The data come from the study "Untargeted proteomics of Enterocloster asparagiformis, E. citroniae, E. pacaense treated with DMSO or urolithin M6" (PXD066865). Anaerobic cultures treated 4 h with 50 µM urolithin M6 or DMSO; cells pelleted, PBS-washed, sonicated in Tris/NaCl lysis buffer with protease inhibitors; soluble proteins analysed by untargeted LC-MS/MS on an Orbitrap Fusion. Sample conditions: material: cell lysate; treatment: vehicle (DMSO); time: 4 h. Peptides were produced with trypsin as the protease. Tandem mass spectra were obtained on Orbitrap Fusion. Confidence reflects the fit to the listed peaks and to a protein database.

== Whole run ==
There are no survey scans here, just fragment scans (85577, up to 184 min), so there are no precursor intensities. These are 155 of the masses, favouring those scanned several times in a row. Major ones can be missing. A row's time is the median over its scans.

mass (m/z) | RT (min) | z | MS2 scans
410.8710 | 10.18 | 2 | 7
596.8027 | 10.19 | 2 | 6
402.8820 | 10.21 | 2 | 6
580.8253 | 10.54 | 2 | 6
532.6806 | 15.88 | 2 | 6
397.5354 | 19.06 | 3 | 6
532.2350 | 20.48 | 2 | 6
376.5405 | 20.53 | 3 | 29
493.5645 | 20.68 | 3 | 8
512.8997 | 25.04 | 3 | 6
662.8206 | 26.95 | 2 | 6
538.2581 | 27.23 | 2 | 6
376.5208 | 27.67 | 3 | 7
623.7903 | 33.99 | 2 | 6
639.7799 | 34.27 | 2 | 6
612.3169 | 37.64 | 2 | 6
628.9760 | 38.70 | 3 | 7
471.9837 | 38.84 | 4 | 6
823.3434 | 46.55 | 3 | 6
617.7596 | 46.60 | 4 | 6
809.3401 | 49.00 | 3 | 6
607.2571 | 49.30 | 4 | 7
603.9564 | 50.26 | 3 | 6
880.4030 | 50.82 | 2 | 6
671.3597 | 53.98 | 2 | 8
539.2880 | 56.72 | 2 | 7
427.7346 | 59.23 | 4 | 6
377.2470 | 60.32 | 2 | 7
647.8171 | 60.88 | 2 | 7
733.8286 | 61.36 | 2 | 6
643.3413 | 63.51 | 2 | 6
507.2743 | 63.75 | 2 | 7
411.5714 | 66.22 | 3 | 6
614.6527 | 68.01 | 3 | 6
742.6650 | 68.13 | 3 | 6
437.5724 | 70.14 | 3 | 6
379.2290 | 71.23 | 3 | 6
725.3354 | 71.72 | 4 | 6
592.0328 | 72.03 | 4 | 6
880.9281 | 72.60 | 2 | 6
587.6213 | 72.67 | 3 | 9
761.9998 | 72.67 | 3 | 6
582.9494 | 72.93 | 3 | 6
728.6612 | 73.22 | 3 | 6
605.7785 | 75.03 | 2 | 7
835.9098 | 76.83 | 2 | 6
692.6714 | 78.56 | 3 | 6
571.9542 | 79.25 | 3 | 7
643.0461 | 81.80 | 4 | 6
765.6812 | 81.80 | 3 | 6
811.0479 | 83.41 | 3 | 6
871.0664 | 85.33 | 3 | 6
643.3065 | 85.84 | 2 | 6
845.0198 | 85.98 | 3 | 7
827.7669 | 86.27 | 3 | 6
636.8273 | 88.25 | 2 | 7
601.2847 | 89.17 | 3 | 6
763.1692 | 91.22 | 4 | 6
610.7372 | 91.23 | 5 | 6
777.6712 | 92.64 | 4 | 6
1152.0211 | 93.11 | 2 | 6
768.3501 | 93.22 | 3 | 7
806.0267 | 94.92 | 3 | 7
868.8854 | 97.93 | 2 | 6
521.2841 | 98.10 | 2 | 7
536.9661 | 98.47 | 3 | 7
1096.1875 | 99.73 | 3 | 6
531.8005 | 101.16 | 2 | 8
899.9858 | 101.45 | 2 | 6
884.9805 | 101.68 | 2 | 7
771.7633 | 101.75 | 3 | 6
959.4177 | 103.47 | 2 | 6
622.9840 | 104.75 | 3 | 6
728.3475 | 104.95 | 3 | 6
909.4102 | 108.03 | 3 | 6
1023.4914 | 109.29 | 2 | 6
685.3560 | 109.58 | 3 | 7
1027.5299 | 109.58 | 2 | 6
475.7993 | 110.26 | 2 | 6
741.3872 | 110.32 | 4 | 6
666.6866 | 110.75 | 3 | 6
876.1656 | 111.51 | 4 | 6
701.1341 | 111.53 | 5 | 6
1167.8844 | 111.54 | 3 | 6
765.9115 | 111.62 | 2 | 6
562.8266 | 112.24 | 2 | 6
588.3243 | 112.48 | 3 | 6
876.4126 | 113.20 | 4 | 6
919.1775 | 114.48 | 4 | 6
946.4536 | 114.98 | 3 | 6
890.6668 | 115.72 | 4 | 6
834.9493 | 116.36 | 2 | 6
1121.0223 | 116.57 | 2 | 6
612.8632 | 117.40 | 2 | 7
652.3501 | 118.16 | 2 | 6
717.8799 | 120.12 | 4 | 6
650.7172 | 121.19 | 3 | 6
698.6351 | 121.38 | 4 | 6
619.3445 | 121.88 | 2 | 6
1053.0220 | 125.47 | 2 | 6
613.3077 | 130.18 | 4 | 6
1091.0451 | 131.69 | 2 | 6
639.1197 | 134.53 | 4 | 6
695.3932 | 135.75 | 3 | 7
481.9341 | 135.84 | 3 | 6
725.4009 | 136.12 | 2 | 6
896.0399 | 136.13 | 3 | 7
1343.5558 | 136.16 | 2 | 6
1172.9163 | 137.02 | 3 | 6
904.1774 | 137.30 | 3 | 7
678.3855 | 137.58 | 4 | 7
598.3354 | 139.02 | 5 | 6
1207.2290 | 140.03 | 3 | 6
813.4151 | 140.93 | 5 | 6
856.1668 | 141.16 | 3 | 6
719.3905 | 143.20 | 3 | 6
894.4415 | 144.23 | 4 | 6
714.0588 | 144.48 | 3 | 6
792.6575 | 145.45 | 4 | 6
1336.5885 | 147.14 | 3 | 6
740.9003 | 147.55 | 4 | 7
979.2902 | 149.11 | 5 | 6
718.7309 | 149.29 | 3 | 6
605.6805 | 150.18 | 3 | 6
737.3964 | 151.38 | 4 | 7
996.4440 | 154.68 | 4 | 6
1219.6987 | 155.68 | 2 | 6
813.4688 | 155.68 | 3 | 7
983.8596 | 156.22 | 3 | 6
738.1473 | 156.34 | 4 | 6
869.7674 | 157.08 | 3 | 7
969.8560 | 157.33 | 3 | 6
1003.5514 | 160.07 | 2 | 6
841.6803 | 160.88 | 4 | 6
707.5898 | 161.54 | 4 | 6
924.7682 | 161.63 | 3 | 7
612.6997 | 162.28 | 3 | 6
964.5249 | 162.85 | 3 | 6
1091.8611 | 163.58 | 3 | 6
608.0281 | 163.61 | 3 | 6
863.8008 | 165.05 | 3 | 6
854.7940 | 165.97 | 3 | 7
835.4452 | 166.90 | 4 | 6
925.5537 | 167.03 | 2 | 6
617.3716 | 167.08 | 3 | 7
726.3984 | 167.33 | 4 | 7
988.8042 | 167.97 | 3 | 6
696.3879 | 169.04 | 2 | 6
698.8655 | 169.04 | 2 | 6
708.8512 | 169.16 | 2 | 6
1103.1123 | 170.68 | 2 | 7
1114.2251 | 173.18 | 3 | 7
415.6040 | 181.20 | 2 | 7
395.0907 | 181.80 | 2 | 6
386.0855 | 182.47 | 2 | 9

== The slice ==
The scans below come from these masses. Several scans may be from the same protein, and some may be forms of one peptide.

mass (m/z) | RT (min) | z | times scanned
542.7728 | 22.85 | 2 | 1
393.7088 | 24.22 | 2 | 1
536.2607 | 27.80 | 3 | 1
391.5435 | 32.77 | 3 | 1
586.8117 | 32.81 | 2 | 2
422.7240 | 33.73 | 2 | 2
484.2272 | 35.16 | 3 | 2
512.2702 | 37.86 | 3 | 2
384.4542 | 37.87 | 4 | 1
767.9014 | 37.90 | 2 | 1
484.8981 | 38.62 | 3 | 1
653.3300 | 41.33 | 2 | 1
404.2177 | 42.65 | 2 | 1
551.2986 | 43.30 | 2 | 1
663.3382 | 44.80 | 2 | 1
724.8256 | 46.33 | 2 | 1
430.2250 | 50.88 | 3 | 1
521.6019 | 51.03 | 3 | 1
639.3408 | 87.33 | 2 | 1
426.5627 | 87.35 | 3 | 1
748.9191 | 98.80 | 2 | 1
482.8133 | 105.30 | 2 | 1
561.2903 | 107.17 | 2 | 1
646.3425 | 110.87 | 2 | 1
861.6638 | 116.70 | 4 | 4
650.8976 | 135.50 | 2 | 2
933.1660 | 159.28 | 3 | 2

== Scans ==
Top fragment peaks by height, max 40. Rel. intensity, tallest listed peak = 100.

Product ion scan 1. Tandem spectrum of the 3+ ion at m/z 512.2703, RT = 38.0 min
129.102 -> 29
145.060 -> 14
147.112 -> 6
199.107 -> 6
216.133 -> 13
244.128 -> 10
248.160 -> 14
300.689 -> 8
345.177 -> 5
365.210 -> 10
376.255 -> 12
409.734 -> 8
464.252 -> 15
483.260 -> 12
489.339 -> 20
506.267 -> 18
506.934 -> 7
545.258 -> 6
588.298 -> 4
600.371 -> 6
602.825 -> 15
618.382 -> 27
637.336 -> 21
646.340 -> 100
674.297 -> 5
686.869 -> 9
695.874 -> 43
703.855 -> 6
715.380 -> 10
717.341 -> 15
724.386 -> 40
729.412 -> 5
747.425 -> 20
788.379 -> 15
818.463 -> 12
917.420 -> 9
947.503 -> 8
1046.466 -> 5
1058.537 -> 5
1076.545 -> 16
Plausible peptides:
* SGVSKEEAEELKTK [99%]
Source protein: Large ribosomal subunit protein bL12 (rplL, C0DBQ6, [Clostridium] asparagiforme)
Labelled peaks:
* 646.340 = y11^2
* 695.874 = y12^2
* 724.386 = y13^2
* 129.102 = y1-18
* 618.382 = y5
* 637.336 = y11-18^2
* 747.425 = y6
* 489.339 = y4
* 506.267 = precursor-18^3
* 1076.545 = y9
* 602.825 = y10^2
* 788.379 = b8
* 717.341 = b7
* 464.252 = y12^3
* 248.160 = y2
* 145.060 = b2
* 216.133 = a3
* 376.255 = y3
* 818.463 = y7
* 483.260 = y13^3
* 244.128 = b3
* 365.210 = y6-18^2
* 715.380 = y13-18^2
* 686.869 = y12-18^2
* 917.420 = b9
* 409.734 = y7^2
* 300.689 = y5-18^2
* 947.503 = y8
* 600.371 = y5-18
* 147.112 = y1
* 729.412 = y6-18
* 345.177 = internal SKE
* 1058.537 = y9-18
* 1046.466 = b10
* 588.298 = b6

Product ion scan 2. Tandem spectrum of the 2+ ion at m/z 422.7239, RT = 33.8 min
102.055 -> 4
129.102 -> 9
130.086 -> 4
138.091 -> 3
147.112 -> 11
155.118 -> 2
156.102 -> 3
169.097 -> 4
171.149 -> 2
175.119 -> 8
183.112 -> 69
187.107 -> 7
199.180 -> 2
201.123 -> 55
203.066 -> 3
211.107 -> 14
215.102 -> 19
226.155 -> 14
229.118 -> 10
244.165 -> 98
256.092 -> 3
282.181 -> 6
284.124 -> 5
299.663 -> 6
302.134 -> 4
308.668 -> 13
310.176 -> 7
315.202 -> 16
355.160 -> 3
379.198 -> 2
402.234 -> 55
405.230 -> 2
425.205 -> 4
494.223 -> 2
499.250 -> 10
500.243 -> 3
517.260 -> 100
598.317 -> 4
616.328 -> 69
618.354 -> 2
Plausible peptides:
* EVVDSAPK [99%]
Source protein: Large ribosomal subunit protein bL12 (rplL, C0DBQ6, [Clostridium] asparagiforme)
Labelled peaks:
* 517.260 = y5
* 244.165 = y2
* 616.328 = y6
* 201.123 = a2
* 402.234 = y4
* 215.102 = internal VD
* 315.202 = y3
* 211.107 = b2-18
* 226.155 = y2-18
* 308.668 = y6^2
* 147.112 = y1
* 499.250 = y5-18
* 229.118 = b2
* 129.102 = y1-18
* 310.176 = b3-18
* 187.107 = internal VD-28
* 299.663 = y6-18^2
* 284.124 = internal VDS-18
* 302.134 = internal VDS
* 102.055 = a1
* 598.317 = y6-18
* 169.097 = internal AP
* 130.086 = y1-17
* 425.205 = b4-18
* 203.066 = internal DS

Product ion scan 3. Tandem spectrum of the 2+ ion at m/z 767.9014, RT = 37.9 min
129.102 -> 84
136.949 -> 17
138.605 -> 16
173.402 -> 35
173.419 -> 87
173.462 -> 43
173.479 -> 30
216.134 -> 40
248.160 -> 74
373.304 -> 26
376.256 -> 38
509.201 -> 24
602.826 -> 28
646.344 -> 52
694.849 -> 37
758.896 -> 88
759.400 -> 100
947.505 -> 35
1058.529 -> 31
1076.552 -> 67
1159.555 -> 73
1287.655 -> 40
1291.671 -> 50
Same neutral mass as scan 1, at another charge and at about the same time. Recurring here: scan 1's y2, y3, y8, y9, y10^2 and y11^2.
Plausible peptides:
* SGVSKEEAEELKTK [99%]
Source protein: Large ribosomal subunit protein bL12 (rplL, C0DBQ6, [Clostridium] asparagiforme)
Labelled peaks:
* 759.400 = precursor-17^2
* 758.896 = precursor-18^2
* 129.102 = y1-18
* 248.160 = y2
* 1159.555 = b11
* 1076.552 = y9
* 646.344 = y11^2
* 1291.671 = y11
* 216.134 = a3
* 1287.655 = b12
* 376.256 = y3
* 694.849 = b13^2
* 947.505 = y8
* 1058.529 = y9-18
* 602.826 = y10^2

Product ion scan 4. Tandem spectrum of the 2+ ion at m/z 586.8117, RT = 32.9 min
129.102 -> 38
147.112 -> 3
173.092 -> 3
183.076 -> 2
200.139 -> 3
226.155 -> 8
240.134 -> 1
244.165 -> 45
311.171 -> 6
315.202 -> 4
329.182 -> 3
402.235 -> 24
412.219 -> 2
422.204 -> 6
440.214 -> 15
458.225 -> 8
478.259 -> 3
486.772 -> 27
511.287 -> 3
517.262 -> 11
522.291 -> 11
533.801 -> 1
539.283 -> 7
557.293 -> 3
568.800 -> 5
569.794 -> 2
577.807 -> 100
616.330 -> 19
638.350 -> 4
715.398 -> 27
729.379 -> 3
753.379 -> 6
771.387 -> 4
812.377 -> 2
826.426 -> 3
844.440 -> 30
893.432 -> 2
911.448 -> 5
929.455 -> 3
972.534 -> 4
Compared with scan 2, this peptide measures about 328.18 Da heavier. The peaks in common include that scan's y1, y2, y3, y4, y5 and y6. Shifted by that mass: scan 2's b2 to 557.293 (b5 here).
Plausible peptides:
* EAKEVVDSAPK [99%]
Source protein: Large ribosomal subunit protein bL12 (rplL, C0DBQ6, [Clostridium] asparagiforme)
Labelled peaks:
* 577.807 = precursor-18^2
* 244.165 = y2
* 129.102 = y1-18
* 844.440 = y8
* 486.772 = y9^2
* 715.398 = y7
* 402.235 = y4
* 616.330 = y6
* 440.214 = b4-18
* 517.262 = y5
* 522.291 = y10^2
* 458.225 = b4
* 226.155 = y2-18
* 539.283 = b5-18
* 753.379 = b7-18
* 311.171 = b3-18
* 911.448 = b9-18
* 972.534 = y9
* 315.202 = y3
* 771.387 = b7
* 638.350 = b6-18
* 557.293 = b5
* 478.259 = y9-17^2
* 200.139 = internal AK
* 147.112 = y1
* 929.455 = b9
* 826.426 = y8-18
* 329.182 = b3
* 173.092 = a2
* 183.076 = b2-18

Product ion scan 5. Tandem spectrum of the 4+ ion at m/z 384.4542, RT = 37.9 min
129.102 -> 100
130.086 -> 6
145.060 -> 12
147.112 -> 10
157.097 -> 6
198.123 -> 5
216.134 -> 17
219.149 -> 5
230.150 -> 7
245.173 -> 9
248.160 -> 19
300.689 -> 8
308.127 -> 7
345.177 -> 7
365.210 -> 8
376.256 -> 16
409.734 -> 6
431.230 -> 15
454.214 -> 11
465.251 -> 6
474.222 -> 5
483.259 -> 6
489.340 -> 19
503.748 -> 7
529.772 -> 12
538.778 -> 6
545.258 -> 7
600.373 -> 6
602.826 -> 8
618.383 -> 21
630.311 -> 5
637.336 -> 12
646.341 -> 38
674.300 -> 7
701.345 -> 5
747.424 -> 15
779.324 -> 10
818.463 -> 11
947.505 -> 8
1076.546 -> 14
The same neutral mass as scan 3, in a different charge state and at about the same time. Shared peaks include that scan's y2, y3, y8, y9, y10^2 and y11^2.
Plausible peptides:
* SGVSKEEAEELKTK [99%]
Source protein: Large ribosomal subunit protein bL12 (rplL, C0DBQ6, [Clostridium] asparagiforme)
Labelled peaks:
* 129.102 = y1-18
* 646.341 = y11^2
* 618.383 = y5
* 248.160 = y2
* 489.340 = y4
* 216.134 = a3
* 376.256 = y3
* 431.230 = y11^3
* 747.424 = y6
* 1076.546 = y9
* 637.336 = y11-18^2
* 145.060 = b2
* 529.772 = y9-18^2
* 818.463 = y7
* 147.112 = y1
* 245.173 = y4^2
* 365.210 = y6-18^2
* 602.826 = y10^2
* 300.689 = y5-18^2
* 947.505 = y8
* 230.150 = y2-18
* 345.177 = internal SKE
* 600.373 = y5-18
* 483.259 = y13^3
* 465.251 = y8-18^2
* 130.086 = y1-17
* 538.778 = y9^2
* 409.734 = y7^2
* 157.097 = internal GV
* 474.222 = internal SKEE

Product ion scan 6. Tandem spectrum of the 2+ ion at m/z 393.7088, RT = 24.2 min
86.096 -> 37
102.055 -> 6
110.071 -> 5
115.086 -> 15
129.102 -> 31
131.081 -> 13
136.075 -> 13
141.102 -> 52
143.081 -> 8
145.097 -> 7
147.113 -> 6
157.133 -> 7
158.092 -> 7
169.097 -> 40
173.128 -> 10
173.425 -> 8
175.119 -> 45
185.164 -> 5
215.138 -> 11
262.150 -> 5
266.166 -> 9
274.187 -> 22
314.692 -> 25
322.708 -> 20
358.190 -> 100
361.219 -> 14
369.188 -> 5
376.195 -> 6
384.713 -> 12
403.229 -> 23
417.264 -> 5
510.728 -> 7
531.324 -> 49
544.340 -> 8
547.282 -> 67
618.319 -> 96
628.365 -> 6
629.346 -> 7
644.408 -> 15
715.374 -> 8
Plausible peptides:
* APAGEVSR [99%]
Source protein: a variant or close relative of BMP family ABC transporter substrate-binding protein (ABID13_001328, A0A3E2VHB8, Enterocloster citroniae)
Labelled peaks:
* 358.190 = y7^2
* 618.319 = y6
* 547.282 = y5
* 141.102 = a2
* 175.119 = y1
* 169.097 = b2
* 361.219 = y3
* 715.374 = y7
* 158.092 = y1-17
* 102.055 = E immonium
* 262.150 = y2

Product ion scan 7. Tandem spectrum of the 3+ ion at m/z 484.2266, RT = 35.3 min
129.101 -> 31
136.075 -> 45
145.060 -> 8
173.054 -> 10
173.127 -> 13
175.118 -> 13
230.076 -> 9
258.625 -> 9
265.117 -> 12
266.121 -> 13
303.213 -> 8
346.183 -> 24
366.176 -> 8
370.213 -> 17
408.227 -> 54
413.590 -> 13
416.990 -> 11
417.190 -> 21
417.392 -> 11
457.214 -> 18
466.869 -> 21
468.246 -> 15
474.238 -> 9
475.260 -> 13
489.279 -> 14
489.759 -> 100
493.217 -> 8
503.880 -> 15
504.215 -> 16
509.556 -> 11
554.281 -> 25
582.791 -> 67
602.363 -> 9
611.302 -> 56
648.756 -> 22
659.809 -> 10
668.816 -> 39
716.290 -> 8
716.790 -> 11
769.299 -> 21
Plausible peptides:
* GGDGGEYGATTGRPR [99%]
Source protein: Adenylosuccinate synthetase (purA, A0A3E2VFR5, Enterocloster citroniae)
Labelled peaks:
* 489.759 = y9^2
* 582.791 = y11^2
* 611.302 = y12^2
* 408.227 = y8^2
* 136.075 = Y immonium
* 668.816 = y13^2
* 554.281 = y10^2
* 175.118 = y1
* 173.054 = internal GD
* 659.809 = y13-18^2
* 230.076 = b3
* 145.060 = internal GD-28

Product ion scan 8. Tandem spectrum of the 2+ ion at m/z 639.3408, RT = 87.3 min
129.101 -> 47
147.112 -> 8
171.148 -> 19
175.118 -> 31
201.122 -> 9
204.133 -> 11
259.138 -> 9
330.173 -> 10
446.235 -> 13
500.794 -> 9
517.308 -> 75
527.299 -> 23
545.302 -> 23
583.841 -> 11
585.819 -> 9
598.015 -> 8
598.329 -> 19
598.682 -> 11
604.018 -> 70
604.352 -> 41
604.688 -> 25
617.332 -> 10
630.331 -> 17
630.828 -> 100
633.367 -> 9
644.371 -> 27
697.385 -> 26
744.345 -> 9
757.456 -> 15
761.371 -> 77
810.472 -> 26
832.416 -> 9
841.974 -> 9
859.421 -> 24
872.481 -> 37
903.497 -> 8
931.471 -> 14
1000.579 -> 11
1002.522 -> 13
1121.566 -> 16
Plausible peptides:
* RVGWFDAVATR [99%]
Source protein: Adenylosuccinate synthetase (purA, A0A3E2VFR5, Enterocloster citroniae)
Labelled peaks:
* 630.828 = precursor-17^2
* 761.371 = b6
* 517.308 = y5
* 175.118 = y1
* 630.331 = precursor-18^2
* 1121.566 = y10
* 931.471 = b8
* 1002.522 = b9
* 330.173 = y3-17
* 832.416 = b7
* 744.345 = b6-17
* 259.138 = y2-17

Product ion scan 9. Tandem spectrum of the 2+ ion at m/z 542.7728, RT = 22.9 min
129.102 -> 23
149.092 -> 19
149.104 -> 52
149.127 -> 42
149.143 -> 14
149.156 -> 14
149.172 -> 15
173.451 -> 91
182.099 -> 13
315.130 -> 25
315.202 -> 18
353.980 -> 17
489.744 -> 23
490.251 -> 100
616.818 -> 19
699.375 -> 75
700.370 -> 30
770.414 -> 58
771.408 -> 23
Plausible peptides:
* ADQAGAAQGPAK [90%]
Source protein: ATP-dependent RNA helicase CshA (CLOSTASPAR_06366, C0DAR1, [Clostridium] asparagiforme)
Labelled peaks:
* 699.375 = y8
* 770.414 = y9
* 315.130 = b3
* 129.102 = y1-18
* 315.202 = y3

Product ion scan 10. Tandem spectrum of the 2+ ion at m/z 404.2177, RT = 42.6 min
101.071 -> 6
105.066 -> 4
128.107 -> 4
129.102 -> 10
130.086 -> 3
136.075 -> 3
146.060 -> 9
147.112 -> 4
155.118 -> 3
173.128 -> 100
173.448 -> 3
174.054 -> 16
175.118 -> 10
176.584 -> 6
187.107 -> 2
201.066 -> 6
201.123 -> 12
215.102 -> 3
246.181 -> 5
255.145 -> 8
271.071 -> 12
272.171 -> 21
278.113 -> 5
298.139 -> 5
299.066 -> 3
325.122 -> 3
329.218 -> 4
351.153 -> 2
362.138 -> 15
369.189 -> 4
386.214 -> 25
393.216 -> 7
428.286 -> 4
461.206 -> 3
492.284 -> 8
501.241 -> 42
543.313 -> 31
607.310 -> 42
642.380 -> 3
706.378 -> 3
Plausible peptides:
* TVDVM[Oxidation]VK [99%]
Source protein: Small ribosomal subunit protein uS11 (rpsK, C0CVG1, [Clostridium] asparagiforme)
Labelled peaks:
* 173.128 = a2
* 607.310 = y5
* 543.313 = y5-64
* 362.138 = internal DVM[Oxidation]
* 201.123 = b2
* 129.102 = y1-18
* 492.284 = y4
* 393.216 = y3
* 246.181 = y2
* 298.139 = b3-18
* 147.112 = y1
* 329.218 = y3-64
* 428.286 = y4-64
* 706.378 = y6
* 215.102 = internal VD
* 642.380 = y6-64
* 130.086 = y1-17
* 461.206 = internal VDVM[Oxidation]
* 187.107 = internal VD-28

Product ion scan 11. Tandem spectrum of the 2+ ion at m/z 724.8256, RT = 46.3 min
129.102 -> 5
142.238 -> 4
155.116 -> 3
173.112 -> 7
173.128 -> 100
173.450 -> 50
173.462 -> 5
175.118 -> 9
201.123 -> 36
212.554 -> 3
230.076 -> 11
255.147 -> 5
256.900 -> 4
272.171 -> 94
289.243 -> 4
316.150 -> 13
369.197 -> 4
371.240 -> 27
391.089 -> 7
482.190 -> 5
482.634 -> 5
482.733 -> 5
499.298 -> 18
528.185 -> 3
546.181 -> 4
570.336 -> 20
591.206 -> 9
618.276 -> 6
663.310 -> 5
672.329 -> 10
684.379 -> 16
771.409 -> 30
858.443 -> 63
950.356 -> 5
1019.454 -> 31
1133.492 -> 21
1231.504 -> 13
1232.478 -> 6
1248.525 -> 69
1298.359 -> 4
Plausible peptides:
* TVDNC[+58.0055]SSNAQVPR [90%]
Source protein: 2-C-methyl-D-erythritol 4-phosphate cytidylyltransferase (ABID13_002328, A0ABV2FXC6, Enterocloster citroniae)
Labelled peaks:
* 173.128 = a2
* 272.171 = y2
* 1248.525 = y11
* 858.443 = y8
* 201.123 = b2
* 1019.454 = y9
* 771.409 = y7
* 371.240 = y3
* 1133.492 = y10
* 570.336 = y5
* 499.298 = y4
* 684.379 = y6
* 1231.504 = y11-17
* 316.150 = b3
* 230.076 = internal DN
* 175.118 = y1
* 591.206 = b5
* 391.089 = internal DNC[+58.0055]
* 950.356 = b9
* 255.147 = y2-17

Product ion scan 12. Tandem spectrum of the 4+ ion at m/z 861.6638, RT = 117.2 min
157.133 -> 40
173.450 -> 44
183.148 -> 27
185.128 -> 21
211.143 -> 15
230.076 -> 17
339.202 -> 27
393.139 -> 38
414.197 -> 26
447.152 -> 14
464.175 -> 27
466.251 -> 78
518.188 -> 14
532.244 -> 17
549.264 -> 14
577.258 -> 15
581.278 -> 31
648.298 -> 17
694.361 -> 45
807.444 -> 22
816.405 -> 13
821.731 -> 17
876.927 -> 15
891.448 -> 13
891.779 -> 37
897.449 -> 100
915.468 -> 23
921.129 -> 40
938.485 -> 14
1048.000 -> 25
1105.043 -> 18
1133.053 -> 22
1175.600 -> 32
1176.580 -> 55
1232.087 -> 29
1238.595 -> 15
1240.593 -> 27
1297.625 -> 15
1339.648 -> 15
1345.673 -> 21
Plausible peptides: no confident match

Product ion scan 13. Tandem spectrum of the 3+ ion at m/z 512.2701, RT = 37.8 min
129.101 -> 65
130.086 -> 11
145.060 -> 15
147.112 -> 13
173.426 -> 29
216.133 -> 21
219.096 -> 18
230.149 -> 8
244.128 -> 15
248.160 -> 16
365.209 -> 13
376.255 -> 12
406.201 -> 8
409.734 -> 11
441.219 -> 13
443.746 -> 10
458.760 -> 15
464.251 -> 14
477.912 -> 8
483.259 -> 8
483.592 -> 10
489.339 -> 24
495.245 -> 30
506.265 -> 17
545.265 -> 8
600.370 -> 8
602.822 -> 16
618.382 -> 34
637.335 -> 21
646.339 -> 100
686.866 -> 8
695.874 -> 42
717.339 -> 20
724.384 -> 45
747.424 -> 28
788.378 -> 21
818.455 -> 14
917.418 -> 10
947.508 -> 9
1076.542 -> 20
Same neutral mass as scan 3, at another charge and at about the same time. The peaks in common include that scan's y2, y3, y8, y9, y10^2 and y11^2.
Plausible peptides:
* SGVSKEEAEELKTK [99%]
Source protein: Large ribosomal subunit protein bL12 (rplL, C0DBQ6, [Clostridium] asparagiforme)
Labelled peaks:
* 646.339 = y11^2
* 129.101 = y1-18
* 724.384 = y13^2
* 695.874 = y12^2
* 618.382 = y5
* 747.424 = y6
* 489.339 = y4
* 216.133 = a3
* 637.335 = y11-18^2
* 788.378 = b8
* 1076.542 = y9
* 717.339 = b7
* 506.265 = precursor-18^3
* 602.822 = y10^2
* 248.160 = y2
* 145.060 = b2
* 244.128 = b3
* 818.455 = y7
* 464.251 = y12^3
* 365.209 = y6-18^2
* 147.112 = y1
* 376.255 = y3
* 130.086 = y1-17
* 409.734 = y7^2
* 483.592 = y13^3 iso1
* 917.418 = b9
* 947.508 = y8
* 483.259 = y13^3
* 230.149 = y2-18
* 600.370 = y5-18
* 686.866 = y12-18^2

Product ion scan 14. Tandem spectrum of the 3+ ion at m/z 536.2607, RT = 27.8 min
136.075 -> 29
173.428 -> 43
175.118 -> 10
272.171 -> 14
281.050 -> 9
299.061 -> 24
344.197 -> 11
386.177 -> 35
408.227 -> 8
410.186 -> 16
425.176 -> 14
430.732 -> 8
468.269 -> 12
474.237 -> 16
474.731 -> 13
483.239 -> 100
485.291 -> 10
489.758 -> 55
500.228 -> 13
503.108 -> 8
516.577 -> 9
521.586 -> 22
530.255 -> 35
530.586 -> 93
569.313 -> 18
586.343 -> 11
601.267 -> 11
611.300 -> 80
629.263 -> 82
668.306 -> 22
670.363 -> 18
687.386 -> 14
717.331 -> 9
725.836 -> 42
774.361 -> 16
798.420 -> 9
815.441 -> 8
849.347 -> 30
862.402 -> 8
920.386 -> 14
Relative to scan 7, this peptide measures about 156.10 Da heavier. Shared peaks include that scan's y1, y8^2, y9^2 and y12^2. Shifted by that mass: scan 7's b3 to 386.177 (b4 here).
Plausible peptides:
* RGGDGGEYGATTGRPR [99%]
Source protein: Adenylosuccinate synthetase (purA, A0A3E2VFR5, Enterocloster citroniae)
Labelled peaks:
* 530.586 = precursor-17^3
* 629.263 = b7
* 611.300 = y12^2
* 489.758 = y9^2
* 725.836 = y15^2
* 386.177 = b4
* 530.255 = precursor-18^3
* 849.347 = b9
* 136.075 = Y immonium
* 668.306 = b14^2
* 670.363 = y6-17
* 569.313 = y5-17
* 425.176 = b9^2
* 687.386 = y6
* 920.386 = b10
* 272.171 = y2
* 468.269 = y4-17
* 586.343 = y5
* 344.197 = y6^2
* 601.267 = a7
* 485.291 = y4
* 175.118 = y1
* 798.420 = y8-17
* 408.227 = y8^2
* 815.441 = y8

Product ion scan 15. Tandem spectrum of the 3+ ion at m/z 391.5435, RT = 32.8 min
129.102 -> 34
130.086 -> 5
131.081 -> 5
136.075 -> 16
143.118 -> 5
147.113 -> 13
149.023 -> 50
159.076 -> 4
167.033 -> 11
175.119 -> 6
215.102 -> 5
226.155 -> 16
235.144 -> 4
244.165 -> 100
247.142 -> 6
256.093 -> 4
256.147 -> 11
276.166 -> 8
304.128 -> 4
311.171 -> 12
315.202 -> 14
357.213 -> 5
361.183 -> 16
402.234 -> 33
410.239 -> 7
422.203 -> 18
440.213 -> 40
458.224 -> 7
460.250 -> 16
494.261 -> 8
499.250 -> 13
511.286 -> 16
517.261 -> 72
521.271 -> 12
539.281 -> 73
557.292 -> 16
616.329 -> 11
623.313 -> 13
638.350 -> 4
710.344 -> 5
The same neutral mass as scan 4, in a different charge state and at about the same time. Recurring here: that scan's b4, b5, y1, y2, y3, y4, y5 and y6.
Plausible peptides:
* EAKEVVDSAPK [99%]
Source protein: Large ribosomal subunit protein bL12 (rplL, C0DBQ6, [Clostridium] asparagiforme)
Labelled peaks:
* 244.165 = y2
* 539.281 = b5-18
* 517.261 = y5
* 440.213 = b4-18
* 129.102 = y1-18
* 402.234 = y4
* 557.292 = b5
* 226.155 = y2-18
* 315.202 = y3
* 499.250 = y5-18
* 147.113 = y1
* 311.171 = b3-18
* 616.329 = y6
* 458.224 = b4
* 357.213 = internal KEV
* 131.081 = internal SA-28
* 215.102 = internal VD
* 130.086 = y1-17
* 638.350 = b6-18
* 159.076 = internal SA

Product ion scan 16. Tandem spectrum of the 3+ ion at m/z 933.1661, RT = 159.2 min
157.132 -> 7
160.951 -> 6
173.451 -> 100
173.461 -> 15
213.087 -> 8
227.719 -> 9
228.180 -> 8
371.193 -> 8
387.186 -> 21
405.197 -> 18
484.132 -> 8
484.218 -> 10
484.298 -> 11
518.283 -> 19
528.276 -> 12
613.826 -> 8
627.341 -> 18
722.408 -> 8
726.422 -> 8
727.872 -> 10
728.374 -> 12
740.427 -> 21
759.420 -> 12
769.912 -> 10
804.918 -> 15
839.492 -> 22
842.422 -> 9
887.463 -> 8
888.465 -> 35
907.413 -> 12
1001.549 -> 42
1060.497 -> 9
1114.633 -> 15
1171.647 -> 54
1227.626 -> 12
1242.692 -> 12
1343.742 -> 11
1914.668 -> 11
Plausible peptides:
* ALTGGQVIVNSDAVETAGILEQIIEEK [99%]
Source protein: Carbon monoxide dehydrogenase (WMQ36_28200, A0ABV1DI39, Enterocloster hominis)
Labelled peaks:
* 1171.647 = y10
* 1001.549 = y8
* 888.465 = y7
* 839.492 = b9
* 387.186 = y3-18
* 740.427 = b8
* 518.283 = y4
* 627.341 = b7
* 405.197 = y3
* 1114.633 = y9
* 528.276 = b6
* 1242.692 = y11
* 759.420 = y6
* 728.374 = y13-17^2
* 1343.742 = y12
* 722.408 = b8-18
* 371.193 = internal LEQ
* 157.132 = a2

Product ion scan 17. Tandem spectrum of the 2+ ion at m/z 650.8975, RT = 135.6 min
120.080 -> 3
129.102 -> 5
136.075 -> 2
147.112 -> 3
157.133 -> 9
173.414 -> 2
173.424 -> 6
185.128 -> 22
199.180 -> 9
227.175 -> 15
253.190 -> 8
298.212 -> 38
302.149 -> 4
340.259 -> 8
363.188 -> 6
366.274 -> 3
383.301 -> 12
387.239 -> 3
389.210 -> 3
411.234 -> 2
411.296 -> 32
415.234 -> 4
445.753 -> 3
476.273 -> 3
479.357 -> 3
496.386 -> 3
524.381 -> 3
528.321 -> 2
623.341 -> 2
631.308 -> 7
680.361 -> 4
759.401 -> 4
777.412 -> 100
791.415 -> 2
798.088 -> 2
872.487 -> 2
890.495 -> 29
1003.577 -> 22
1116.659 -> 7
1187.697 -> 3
Plausible peptides:
* IAILLPGFITDK [99%]
Source protein: BMP family ABC transporter substrate-binding protein (ABID13_001328, A0A3E2VHB8, Enterocloster citroniae)
Labelled peaks:
* 777.412 = y7
* 298.212 = b3
* 411.296 = b4
* 890.495 = y8
* 185.128 = b2
* 1003.577 = y9
* 227.175 = internal IL
* 383.301 = a4
* 157.133 = a2
* 199.180 = internal IL-28
* 340.259 = internal ILL
* 631.308 = internal PGFITD
* 1116.659 = y10
* 363.188 = y3
* 129.102 = y1-18
* 759.401 = y7-18
* 302.149 = internal PGF
* 680.361 = y6
* 415.234 = internal LPGF
* 120.080 = F immonium
* 389.210 = y7^2
* 1187.697 = y11
* 496.386 = a5
* 524.381 = b5
* 147.112 = y1
* 445.753 = y8^2
* 476.273 = y4
* 872.487 = y8-18
* 623.341 = y5

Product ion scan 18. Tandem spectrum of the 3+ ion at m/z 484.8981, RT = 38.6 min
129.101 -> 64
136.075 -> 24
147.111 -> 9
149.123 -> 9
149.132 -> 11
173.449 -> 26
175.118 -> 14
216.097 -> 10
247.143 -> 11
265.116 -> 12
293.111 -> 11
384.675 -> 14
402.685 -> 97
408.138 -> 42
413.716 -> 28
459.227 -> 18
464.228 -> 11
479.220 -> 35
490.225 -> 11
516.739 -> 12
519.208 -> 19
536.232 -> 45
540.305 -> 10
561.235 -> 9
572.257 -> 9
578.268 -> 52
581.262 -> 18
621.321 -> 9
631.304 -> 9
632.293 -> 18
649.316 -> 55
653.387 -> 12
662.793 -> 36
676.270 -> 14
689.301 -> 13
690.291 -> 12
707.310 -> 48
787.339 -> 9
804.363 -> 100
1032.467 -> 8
Plausible peptides:
* KYEDLPENC[+58.0055]RK [90%]
Source protein: Adenylosuccinate synthetase (purA, A0A3E2VFR5, Enterocloster citroniae)
Labelled peaks:
* 804.363 = y6
* 402.685 = y6^2
* 129.101 = y1-18
* 649.316 = b5
* 578.268 = y4
* 707.310 = y5
* 536.232 = b4
* 408.138 = internal YED
* 662.793 = y10^2
* 479.220 = precursor-17^3
* 136.075 = Y immonium
* 519.208 = b4-17
* 459.227 = y7^2
* 632.293 = b5-17
* 581.262 = y9^2
* 689.301 = y5-18
* 265.116 = internal YE-28
* 516.739 = y8^2
* 293.111 = internal YE
* 464.228 = y3
* 621.321 = a5
* 147.111 = y1
* 787.339 = y6-17
* 572.257 = y9-18^2
* 631.304 = b5-18
* 1032.467 = y8

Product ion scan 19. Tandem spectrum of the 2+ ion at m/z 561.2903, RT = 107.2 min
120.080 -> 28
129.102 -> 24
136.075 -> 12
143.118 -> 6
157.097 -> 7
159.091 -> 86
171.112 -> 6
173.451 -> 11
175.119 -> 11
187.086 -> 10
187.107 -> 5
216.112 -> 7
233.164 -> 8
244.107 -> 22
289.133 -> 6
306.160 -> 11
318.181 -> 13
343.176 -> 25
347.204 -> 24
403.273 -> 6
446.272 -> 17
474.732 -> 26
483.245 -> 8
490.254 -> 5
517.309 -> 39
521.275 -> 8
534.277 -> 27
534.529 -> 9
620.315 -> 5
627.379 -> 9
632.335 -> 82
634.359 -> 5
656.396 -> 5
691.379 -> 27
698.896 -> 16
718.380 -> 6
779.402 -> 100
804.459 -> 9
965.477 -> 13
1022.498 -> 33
Compared with scan 8, the neutral mass is about 156.10 Da lighter. The peaks in common include that scan's y1 and y5. Shifted by that mass: that scan's y10 to 965.477 (y8 here).
Plausible peptides:
* VGWFDAVATR [99%]
Source protein: Adenylosuccinate synthetase (purA, A0A3E2VFR5, Enterocloster citroniae)
Labelled peaks:
* 779.402 = y7
* 159.091 = W immonium
* 632.335 = y6
* 517.309 = y5
* 1022.498 = y9
* 120.080 = F immonium
* 474.732 = y8-17^2
* 343.176 = b3
* 347.204 = y3
* 129.102 = a2
* 244.107 = internal GW
* 446.272 = y4
* 965.477 = y8
* 175.119 = y1
* 483.245 = y8^2
* 216.112 = internal GW-28
* 157.097 = b2
* 171.112 = internal AV
* 143.118 = internal AV-28

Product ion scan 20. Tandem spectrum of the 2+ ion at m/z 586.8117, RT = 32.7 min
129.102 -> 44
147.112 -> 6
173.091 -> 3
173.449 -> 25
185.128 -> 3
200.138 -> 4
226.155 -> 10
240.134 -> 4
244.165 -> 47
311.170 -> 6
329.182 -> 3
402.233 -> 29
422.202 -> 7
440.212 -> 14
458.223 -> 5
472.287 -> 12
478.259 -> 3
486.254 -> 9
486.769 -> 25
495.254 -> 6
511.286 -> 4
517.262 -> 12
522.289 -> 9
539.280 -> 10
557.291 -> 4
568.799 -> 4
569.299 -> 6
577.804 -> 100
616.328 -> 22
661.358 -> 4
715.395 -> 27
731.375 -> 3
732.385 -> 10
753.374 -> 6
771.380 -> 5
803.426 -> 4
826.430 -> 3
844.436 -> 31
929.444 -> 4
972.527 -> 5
The same precursor as scan 4 and at about the same time. The peaks in common include that scan's y4, y5, y6, y7, y8, y9, y9^2 and y10^2.
Plausible peptides:
* EAKEVVDSAPK [99%]
Source protein: Large ribosomal subunit protein bL12 (rplL, C0DBQ6, [Clostridium] asparagiforme)
Labelled peaks:
* 577.804 = precursor-18^2
* 244.165 = y2
* 129.102 = y1-18
* 844.436 = y8
* 402.233 = y4
* 715.395 = y7
* 486.769 = y9^2
* 616.328 = y6
* 440.212 = b4-18
* 517.262 = y5
* 226.155 = y2-18
* 539.280 = b5-18
* 522.289 = y10^2
* 753.374 = b7-18
* 147.112 = y1
* 311.170 = b3-18
* 972.527 = y9
* 458.223 = b4
* 771.380 = b7
* 557.291 = b5
* 929.444 = b9
* 200.138 = internal AK
* 478.259 = y9-17^2
* 173.091 = a2
* 826.430 = y8-18
* 329.182 = b3

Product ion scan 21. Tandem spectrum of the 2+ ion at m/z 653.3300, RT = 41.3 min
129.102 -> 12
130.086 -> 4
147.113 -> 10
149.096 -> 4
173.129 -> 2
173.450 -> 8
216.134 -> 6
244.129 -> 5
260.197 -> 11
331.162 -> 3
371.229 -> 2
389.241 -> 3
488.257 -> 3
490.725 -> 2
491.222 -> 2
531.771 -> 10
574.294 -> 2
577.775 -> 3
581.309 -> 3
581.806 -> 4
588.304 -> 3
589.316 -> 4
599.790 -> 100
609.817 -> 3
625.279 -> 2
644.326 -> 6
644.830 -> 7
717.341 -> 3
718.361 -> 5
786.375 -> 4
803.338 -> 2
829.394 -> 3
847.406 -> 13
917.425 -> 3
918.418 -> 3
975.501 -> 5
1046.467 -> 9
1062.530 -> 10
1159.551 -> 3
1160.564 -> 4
Compared with scan 5, the neutral mass is about 229.14 Da lighter. Recurring here: scan 5's y1. Shifted by that mass: that scan's y4 to 260.197 (y2 here), y5 to 389.241 (y3 here), y7 to 589.316 (y5 here), y8 to 718.361 (y6 here), y9 to 847.406 (y7 here).
Plausible peptides:
* SGVSKEEAEELK [99%]
Source protein: Large ribosomal subunit protein bL12 (rplL, C0DBQ6, [Clostridium] asparagiforme)
Labelled peaks:
* 847.406 = y7
* 129.102 = y1-18
* 260.197 = y2
* 147.113 = y1
* 531.771 = y9^2
* 1062.530 = y9
* 1046.467 = b10
* 644.830 = precursor-18^2 iso1
* 644.326 = precursor-18^2
* 216.134 = a3
* 718.361 = y6
* 975.501 = y8
* 244.129 = b3
* 130.086 = y1-17
* 1160.564 = b11 iso1
* 589.316 = y5
* 488.257 = y8^2
* 1159.551 = b11
* 829.394 = y7-18
* 588.304 = b6
* 331.162 = b4
* 609.817 = y11^2
* 717.341 = b7
* 917.425 = b9
* 389.241 = y3
* 581.309 = y10^2
* 371.229 = y3-18

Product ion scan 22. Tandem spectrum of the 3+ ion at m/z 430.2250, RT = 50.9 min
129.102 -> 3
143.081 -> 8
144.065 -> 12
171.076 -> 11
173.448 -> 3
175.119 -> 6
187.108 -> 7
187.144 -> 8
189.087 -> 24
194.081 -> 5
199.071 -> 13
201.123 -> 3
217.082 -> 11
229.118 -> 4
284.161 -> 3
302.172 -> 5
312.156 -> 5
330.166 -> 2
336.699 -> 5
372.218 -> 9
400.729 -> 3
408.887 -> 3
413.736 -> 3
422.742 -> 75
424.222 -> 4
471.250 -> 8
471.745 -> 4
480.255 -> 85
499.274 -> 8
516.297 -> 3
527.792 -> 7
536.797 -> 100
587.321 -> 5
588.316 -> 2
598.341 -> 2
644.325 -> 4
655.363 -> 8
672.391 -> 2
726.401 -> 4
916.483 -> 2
Plausible peptides: none found

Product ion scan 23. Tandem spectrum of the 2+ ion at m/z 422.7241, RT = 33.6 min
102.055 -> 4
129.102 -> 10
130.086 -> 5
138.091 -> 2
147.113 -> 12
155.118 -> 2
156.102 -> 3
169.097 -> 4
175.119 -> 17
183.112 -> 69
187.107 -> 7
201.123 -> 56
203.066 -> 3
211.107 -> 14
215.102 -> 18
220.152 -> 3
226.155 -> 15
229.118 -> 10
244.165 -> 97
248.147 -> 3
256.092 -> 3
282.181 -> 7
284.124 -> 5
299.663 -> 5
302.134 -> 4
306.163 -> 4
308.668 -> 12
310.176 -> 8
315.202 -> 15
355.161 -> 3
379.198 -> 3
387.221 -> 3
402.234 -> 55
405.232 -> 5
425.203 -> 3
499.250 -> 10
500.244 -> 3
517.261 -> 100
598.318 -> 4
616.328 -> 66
The same precursor as scan 2 and at about the same time. The peaks in common include that scan's b2, y1, y2, y3, y4, y5, y6 and y6^2.
Plausible peptides:
* EVVDSAPK [99%]
Source protein: Large ribosomal subunit protein bL12 (rplL, C0DBQ6, [Clostridium] asparagiforme)
Labelled peaks:
* 517.261 = y5
* 244.165 = y2
* 616.328 = y6
* 201.123 = a2
* 402.234 = y4
* 215.102 = internal VD
* 315.202 = y3
* 226.155 = y2-18
* 211.107 = b2-18
* 308.668 = y6^2
* 147.113 = y1
* 229.118 = b2
* 129.102 = y1-18
* 499.250 = y5-18
* 310.176 = b3-18
* 187.107 = internal VD-28
* 299.663 = y6-18^2
* 284.124 = internal VDS-18
* 130.086 = y1-17
* 302.134 = internal VDS
* 169.097 = internal AP
* 598.318 = y6-18
* 102.055 = a1
* 425.203 = b4-18
* 203.066 = internal DS

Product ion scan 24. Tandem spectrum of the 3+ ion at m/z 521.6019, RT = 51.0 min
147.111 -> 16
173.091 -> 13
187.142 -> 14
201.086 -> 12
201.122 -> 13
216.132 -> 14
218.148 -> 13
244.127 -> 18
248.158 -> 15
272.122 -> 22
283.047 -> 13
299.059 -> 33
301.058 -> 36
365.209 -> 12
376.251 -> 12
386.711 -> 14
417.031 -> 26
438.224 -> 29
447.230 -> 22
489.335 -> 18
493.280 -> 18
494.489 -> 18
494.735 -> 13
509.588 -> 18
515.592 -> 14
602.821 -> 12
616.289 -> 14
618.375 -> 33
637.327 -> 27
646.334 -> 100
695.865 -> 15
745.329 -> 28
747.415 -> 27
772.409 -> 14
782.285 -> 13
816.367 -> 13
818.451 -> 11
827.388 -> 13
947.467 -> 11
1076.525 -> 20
Compared with scan 1, this peptide measures about 27.99 Da heavier. The peaks in common include that scan's y4, y5, y6, y7, y9, y10^2, y11^2 and y12^2. Shifted by that mass: scan 1's b3 to 272.122, b6 to 616.289, b7 to 745.329, b8 to 816.367.
Plausible peptides:
* [Formyl]-SGVSKEEAEELKTK [80%]
* S[Formyl]GVSKEEAEELKTK [10%]
Same sequence; the site is what is uncertain.
Source protein: Large ribosomal subunit protein bL12 (rplL, C0DBQ6, [Clostridium] asparagiforme)
Labelled peaks (best match):
* 646.334 = y11^2
* 618.375 = y5
* 745.329 = b7
* 747.415 = y6
* 637.327 = y11-18^2
* 272.122 = b3
* 1076.525 = y9
* 489.335 = y4
* 244.127 = b5^2
* 147.111 = y1
* 248.158 = y2
* 695.865 = y12^2
* 216.132 = internal SK
* 515.592 = precursor-18^3
* 616.289 = b6
* 816.367 = b8
* 173.091 = internal EA-28
* 602.821 = y10^2
* 365.209 = y6-18^2
* 201.086 = internal EA
* 376.251 = y3
* 818.451 = y7

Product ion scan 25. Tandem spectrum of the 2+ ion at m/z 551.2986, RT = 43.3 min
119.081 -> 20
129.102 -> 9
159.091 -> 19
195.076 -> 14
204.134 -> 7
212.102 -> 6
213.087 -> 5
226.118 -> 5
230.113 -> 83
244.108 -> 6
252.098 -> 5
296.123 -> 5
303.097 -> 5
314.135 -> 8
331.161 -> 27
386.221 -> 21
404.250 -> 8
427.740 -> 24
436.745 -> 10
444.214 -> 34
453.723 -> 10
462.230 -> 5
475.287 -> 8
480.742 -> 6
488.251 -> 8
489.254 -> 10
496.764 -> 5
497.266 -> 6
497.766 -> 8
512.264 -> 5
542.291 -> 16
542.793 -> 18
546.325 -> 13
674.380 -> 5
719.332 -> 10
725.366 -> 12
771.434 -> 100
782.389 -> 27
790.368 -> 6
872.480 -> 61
Plausible peptides:
* TQTPQAASLGK [99%]
Source protein: 2-C-methyl-D-erythritol 4-phosphate cytidylyltransferase (ABID13_002328, A0ABV2FXC6, Enterocloster citroniae)
Labelled peaks:
* 771.434 = y8
* 230.113 = b2
* 872.480 = y9
* 331.161 = b3
* 427.740 = y9-18^2
* 386.221 = y8^2
* 542.793 = precursor-18^2 iso1
* 542.291 = precursor-18^2
* 546.325 = y6
* 436.745 = y9^2
* 129.102 = y1-18
* 314.135 = b3-17
* 404.250 = y4
* 475.287 = y5
* 204.134 = y2
* 212.102 = b2-18
* 674.380 = y7
* 226.118 = internal PQ
* 213.087 = b2-17

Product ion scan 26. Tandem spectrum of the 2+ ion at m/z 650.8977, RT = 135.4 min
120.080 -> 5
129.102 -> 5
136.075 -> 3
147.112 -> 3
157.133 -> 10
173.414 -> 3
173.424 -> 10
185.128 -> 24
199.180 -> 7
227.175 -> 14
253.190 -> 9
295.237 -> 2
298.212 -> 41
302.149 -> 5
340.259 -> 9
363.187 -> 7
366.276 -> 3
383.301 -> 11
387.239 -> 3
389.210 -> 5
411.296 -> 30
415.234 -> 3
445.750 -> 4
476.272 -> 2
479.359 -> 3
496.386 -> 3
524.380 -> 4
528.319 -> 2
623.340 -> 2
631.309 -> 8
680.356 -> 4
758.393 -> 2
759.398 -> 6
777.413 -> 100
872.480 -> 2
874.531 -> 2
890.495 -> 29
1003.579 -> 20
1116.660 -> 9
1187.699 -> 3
The same precursor as scan 17 and at about the same time. The peaks in common include that scan's y6, y7, y7^2, y8, y8^2, y9, y10 and y11.
Plausible peptides:
* IAILLPGFITDK [99%]
Source protein: BMP family ABC transporter substrate-binding protein (ABID13_001328, A0A3E2VHB8, Enterocloster citroniae)
Labelled peaks:
* 777.413 = y7
* 298.212 = b3
* 411.296 = b4
* 890.495 = y8
* 185.128 = b2
* 1003.579 = y9
* 227.175 = internal IL
* 383.301 = a4
* 157.133 = a2
* 340.259 = internal ILL
* 1116.660 = y10
* 631.309 = internal PGFITD
* 199.180 = internal IL-28
* 363.187 = y3
* 759.398 = y7-18
* 120.080 = F immonium
* 129.102 = y1-18
* 302.149 = internal PGF
* 389.210 = y7^2
* 524.380 = b5
* 445.750 = y8^2
* 680.356 = y6
* 1187.699 = y11
* 415.234 = internal LPGF
* 496.386 = a5
* 147.112 = y1
* 623.340 = y5
* 476.272 = y4
* 872.480 = y8-18

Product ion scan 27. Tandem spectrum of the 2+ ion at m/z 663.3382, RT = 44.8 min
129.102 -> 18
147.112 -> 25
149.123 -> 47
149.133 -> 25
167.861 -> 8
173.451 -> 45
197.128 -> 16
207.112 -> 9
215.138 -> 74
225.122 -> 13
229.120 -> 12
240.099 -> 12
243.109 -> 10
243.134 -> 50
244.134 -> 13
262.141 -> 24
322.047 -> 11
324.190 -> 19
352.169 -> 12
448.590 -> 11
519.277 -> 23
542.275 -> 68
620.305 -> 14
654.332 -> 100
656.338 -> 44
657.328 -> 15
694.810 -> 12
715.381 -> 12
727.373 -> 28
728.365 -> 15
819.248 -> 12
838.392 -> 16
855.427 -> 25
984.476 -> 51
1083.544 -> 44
Plausible peptides:
* EIVEQAHGSLDK [99%]
Source protein: TlyA family RNA methyltransferase (WMQ36_12195, A0ABV1D5T3, Enterocloster hominis)
Labelled peaks:
* 654.332 = precursor-18^2
* 215.138 = a2
* 542.275 = y10^2
* 984.476 = y9
* 243.134 = b2
* 656.338 = y6
* 1083.544 = y10
* 727.373 = y7
* 855.427 = y8
* 147.112 = y1
* 262.141 = y2
* 519.277 = y5
* 324.190 = b3-18
* 129.102 = y1-18
* 225.122 = b2-18
* 229.120 = internal VE

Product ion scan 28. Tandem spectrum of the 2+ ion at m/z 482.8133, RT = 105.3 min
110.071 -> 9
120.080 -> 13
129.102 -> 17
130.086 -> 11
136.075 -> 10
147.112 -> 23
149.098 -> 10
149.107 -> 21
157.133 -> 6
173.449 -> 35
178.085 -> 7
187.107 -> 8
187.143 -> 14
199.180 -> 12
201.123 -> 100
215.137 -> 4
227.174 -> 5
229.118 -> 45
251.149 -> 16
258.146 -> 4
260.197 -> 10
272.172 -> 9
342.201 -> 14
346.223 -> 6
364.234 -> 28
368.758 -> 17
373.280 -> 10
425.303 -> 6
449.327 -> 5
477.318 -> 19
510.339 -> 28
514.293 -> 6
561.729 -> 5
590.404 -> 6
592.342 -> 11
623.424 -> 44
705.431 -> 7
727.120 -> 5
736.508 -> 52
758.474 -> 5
Plausible peptides:
* DLLLHILK [99%]
Source protein: ATP-dependent RNA helicase CshA (CLOSTASPAR_06366, C0DAR1, [Clostridium] asparagiforme)
Labelled peaks:
* 201.123 = a2
* 736.508 = y6
* 229.118 = b2
* 623.424 = y5
* 364.234 = internal LLH
* 510.339 = y4
* 147.112 = y1
* 477.318 = internal LLLH
* 368.758 = y6^2
* 129.102 = y1-18
* 251.149 = internal LH
* 342.201 = b3
* 199.180 = internal LL-28
* 130.086 = y1-17
* 592.342 = b5
* 260.197 = y2
* 373.280 = y3
* 110.071 = H immonium
* 705.431 = b6
* 425.303 = y7^2
* 227.174 = internal LL

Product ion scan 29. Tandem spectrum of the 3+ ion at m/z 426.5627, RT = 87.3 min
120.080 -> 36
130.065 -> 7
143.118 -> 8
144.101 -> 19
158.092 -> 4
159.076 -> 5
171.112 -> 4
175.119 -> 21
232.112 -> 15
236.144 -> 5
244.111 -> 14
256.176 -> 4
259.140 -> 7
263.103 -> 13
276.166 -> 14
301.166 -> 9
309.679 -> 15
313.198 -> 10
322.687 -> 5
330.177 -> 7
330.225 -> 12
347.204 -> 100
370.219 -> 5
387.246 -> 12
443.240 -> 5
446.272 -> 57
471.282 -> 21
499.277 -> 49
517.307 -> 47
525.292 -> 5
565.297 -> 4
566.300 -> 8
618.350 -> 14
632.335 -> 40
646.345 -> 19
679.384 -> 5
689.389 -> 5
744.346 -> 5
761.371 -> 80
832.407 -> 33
Same neutral mass as scan 8, at another charge and at about the same time. The peaks in common include scan 8's b6, b7, y1 and y5.
Plausible peptides:
* RVGWFDAVATR [99%]
Source protein: Adenylosuccinate synthetase (purA, A0A3E2VFR5, Enterocloster citroniae)
Labelled peaks:
* 347.204 = y3
* 761.371 = b6
* 446.272 = y4
* 499.277 = b4
* 517.307 = y5
* 632.335 = y6
* 120.080 = b2-17^2
* 832.407 = b7
* 175.119 = y1
* 471.282 = a4
* 646.345 = b5
* 618.350 = a5
* 276.166 = y2
* 263.103 = internal FD
* 313.198 = b3
* 143.118 = internal AV-28
* 259.140 = y2-17
* 330.177 = y3-17
* 744.346 = b6-17
* 158.092 = y1-17
* 256.176 = b2
* 171.112 = internal AV

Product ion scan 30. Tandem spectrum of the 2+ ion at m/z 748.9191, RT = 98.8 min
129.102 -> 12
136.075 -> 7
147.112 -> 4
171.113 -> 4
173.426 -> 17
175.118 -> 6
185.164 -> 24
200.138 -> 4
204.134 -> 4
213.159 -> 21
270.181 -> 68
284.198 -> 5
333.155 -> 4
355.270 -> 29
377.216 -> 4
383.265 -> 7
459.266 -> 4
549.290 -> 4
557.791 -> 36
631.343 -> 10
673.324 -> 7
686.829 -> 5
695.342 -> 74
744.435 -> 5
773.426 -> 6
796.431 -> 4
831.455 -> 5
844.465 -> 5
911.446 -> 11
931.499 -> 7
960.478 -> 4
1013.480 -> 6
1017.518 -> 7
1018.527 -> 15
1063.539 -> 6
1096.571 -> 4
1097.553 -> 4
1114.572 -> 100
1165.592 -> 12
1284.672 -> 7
Plausible peptides:
* VIGLPGETVNVVDGK [99%]
Source protein: Signal peptidase I (lepB, A0A3E2VFJ2, Enterocloster citroniae)
Labelled peaks:
* 1114.572 = y11
* 270.181 = b3
* 557.791 = y11^2
* 355.270 = a4
* 185.164 = a2
* 213.159 = b2
* 129.102 = y1-18
* 631.343 = y6
* 1017.518 = y10
* 383.265 = b4
* 1284.672 = y13
* 284.198 = internal IGL
* 831.455 = y8
* 1096.571 = y11-18
* 1097.553 = y11-17
* 204.134 = y2
* 147.112 = y1
* 171.113 = internal IG
Probably mixed in: GFQFSSANSINIGR [z=2] - y1 175.118, b3 333.155, y4 459.266, y7 773.426, y8 844.465, y9 931.499, y10 1018.527, y11 1165.592

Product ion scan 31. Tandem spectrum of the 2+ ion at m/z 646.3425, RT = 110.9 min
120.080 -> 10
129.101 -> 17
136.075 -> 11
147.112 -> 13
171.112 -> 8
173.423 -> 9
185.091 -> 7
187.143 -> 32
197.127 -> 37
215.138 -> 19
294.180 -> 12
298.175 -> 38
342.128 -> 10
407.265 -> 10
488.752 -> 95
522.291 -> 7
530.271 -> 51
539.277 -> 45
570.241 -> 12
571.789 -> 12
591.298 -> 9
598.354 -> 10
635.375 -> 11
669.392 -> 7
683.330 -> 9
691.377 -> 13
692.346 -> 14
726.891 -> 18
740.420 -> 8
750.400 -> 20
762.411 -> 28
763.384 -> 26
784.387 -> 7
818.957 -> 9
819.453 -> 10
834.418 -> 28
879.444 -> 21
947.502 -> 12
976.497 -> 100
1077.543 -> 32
Plausible peptides:
* LTTPEDIDIFK [99%]
Source protein: 2-C-methyl-D-erythritol 4-phosphate cytidylyltransferase (ABID13_002328, A0ABV2FXC6, Enterocloster citroniae)
Labelled peaks:
* 976.497 = y8
* 488.752 = y8^2
* 530.271 = y9-18^2
* 539.277 = y9^2
* 298.175 = b3-18
* 197.127 = b2-18
* 187.143 = a2
* 1077.543 = y9
* 879.444 = y7
* 750.400 = y6
* 215.138 = b2
* 129.101 = y1-18
* 147.112 = y1
* 570.241 = internal PEDID
* 294.180 = y2
* 635.375 = y5
* 120.080 = F immonium
* 407.265 = y3
* 342.128 = internal PED
* 522.291 = y4

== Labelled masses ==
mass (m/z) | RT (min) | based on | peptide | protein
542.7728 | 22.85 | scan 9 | ADQAGAAQGPAK | ATP-dependent RNA helicase CshA (C0DAR1)
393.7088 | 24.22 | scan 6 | APAGEVSR | a variant or close relative of BMP family ABC transporter substrate-binding protein (A0A3E2VHB8)
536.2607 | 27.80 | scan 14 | RGGDGGEYGATTGRPR | purA
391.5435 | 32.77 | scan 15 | EAKEVVDSAPK | rplL
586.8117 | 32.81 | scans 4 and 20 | EAKEVVDSAPK | rplL
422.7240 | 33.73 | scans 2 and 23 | EVVDSAPK | rplL
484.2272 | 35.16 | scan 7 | GGDGGEYGATTGRPR | purA
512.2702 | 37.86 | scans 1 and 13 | SGVSKEEAEELKTK | rplL
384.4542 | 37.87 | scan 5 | SGVSKEEAEELKTK | rplL
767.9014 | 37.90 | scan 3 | SGVSKEEAEELKTK | rplL
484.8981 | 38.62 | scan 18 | KYEDLPENC[+58.0055]RK | purA
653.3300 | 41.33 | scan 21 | SGVSKEEAEELK | rplL
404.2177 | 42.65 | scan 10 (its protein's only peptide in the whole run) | TVDVM[Oxidation]VK | rpsK (rests on one peptide)
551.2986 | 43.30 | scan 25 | TQTPQAASLGK | 2-C-methyl-D-erythritol 4-phosphate cytidylyltransferase (A0ABV2FXC6)
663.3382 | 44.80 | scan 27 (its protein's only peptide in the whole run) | EIVEQAHGSLDK | TlyA family RNA methyltransferase (A0ABV1D5T3) (rests on one peptide)
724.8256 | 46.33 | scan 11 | TVDNC[+58.0055]SSNAQVPR | 2-C-methyl-D-erythritol 4-phosphate cytidylyltransferase (A0ABV2FXC6)
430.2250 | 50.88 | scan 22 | unlabelled | -
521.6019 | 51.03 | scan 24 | [Formyl]-SGVSKEEAEELKTK (site uncertain) | rplL
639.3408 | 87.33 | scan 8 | RVGWFDAVATR | purA
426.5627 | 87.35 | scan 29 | RVGWFDAVATR | purA
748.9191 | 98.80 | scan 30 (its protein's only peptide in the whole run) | VIGLPGETVNVVDGK | lepB (rests on one peptide)
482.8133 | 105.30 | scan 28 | DLLLHILK | ATP-dependent RNA helicase CshA (C0DAR1)
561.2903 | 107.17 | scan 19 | VGWFDAVATR | purA
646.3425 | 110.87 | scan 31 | LTTPEDIDIFK | 2-C-methyl-D-erythritol 4-phosphate cytidylyltransferase (A0ABV2FXC6)
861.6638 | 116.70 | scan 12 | unlabelled | -
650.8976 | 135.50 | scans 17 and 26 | IAILLPGFITDK | BMP family ABC transporter substrate-binding protein (A0A3E2VHB8)
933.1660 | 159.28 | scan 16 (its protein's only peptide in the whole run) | ALTGGQVIVNSDAVETAGILEQIIEEK | Carbon monoxide dehydrogenase (A0ABV1DI39) (rests on one peptide)

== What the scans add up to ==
- Scans 1, 2, 3, 4, 5, 13, 15, 20, 21, 23 and 24: 4 peptides of Large ribosomal subunit protein bL12 (rplL, C0DBQ6, [Clostridium] asparagiforme). These scans cover residues 86-96 and 100-113 of its 124 residues.
- Scans 6, 17 and 26: 2 peptides of BMP family ABC transporter substrate-binding protein (ABID13_001328, A0A3E2VHB8, Enterocloster citroniae) or of its close relatives.
- Scans 7, 8, 14, 18, 19 and 29: 5 peptides of Adenylosuccinate synthetase (purA, A0A3E2VFR5, Enterocloster citroniae). These scans cover residues 291-317 and 386-396 of its 425 residues.
- Scans 9 and 28: 2 peptides of ATP-dependent RNA helicase CshA (CLOSTASPAR_06366, C0DAR1, [Clostridium] asparagiforme). These scans cover residues 234-241 and 398-409 of its 552 residues.
- Scans 11, 25 and 31: 3 peptides of 2-C-methyl-D-erythritol 4-phosphate cytidylyltransferase (ABID13_002328, A0ABV2FXC6, Enterocloster citroniae). These scans cover residues 144-156, 162-172 and 214-224 of its 236 residues.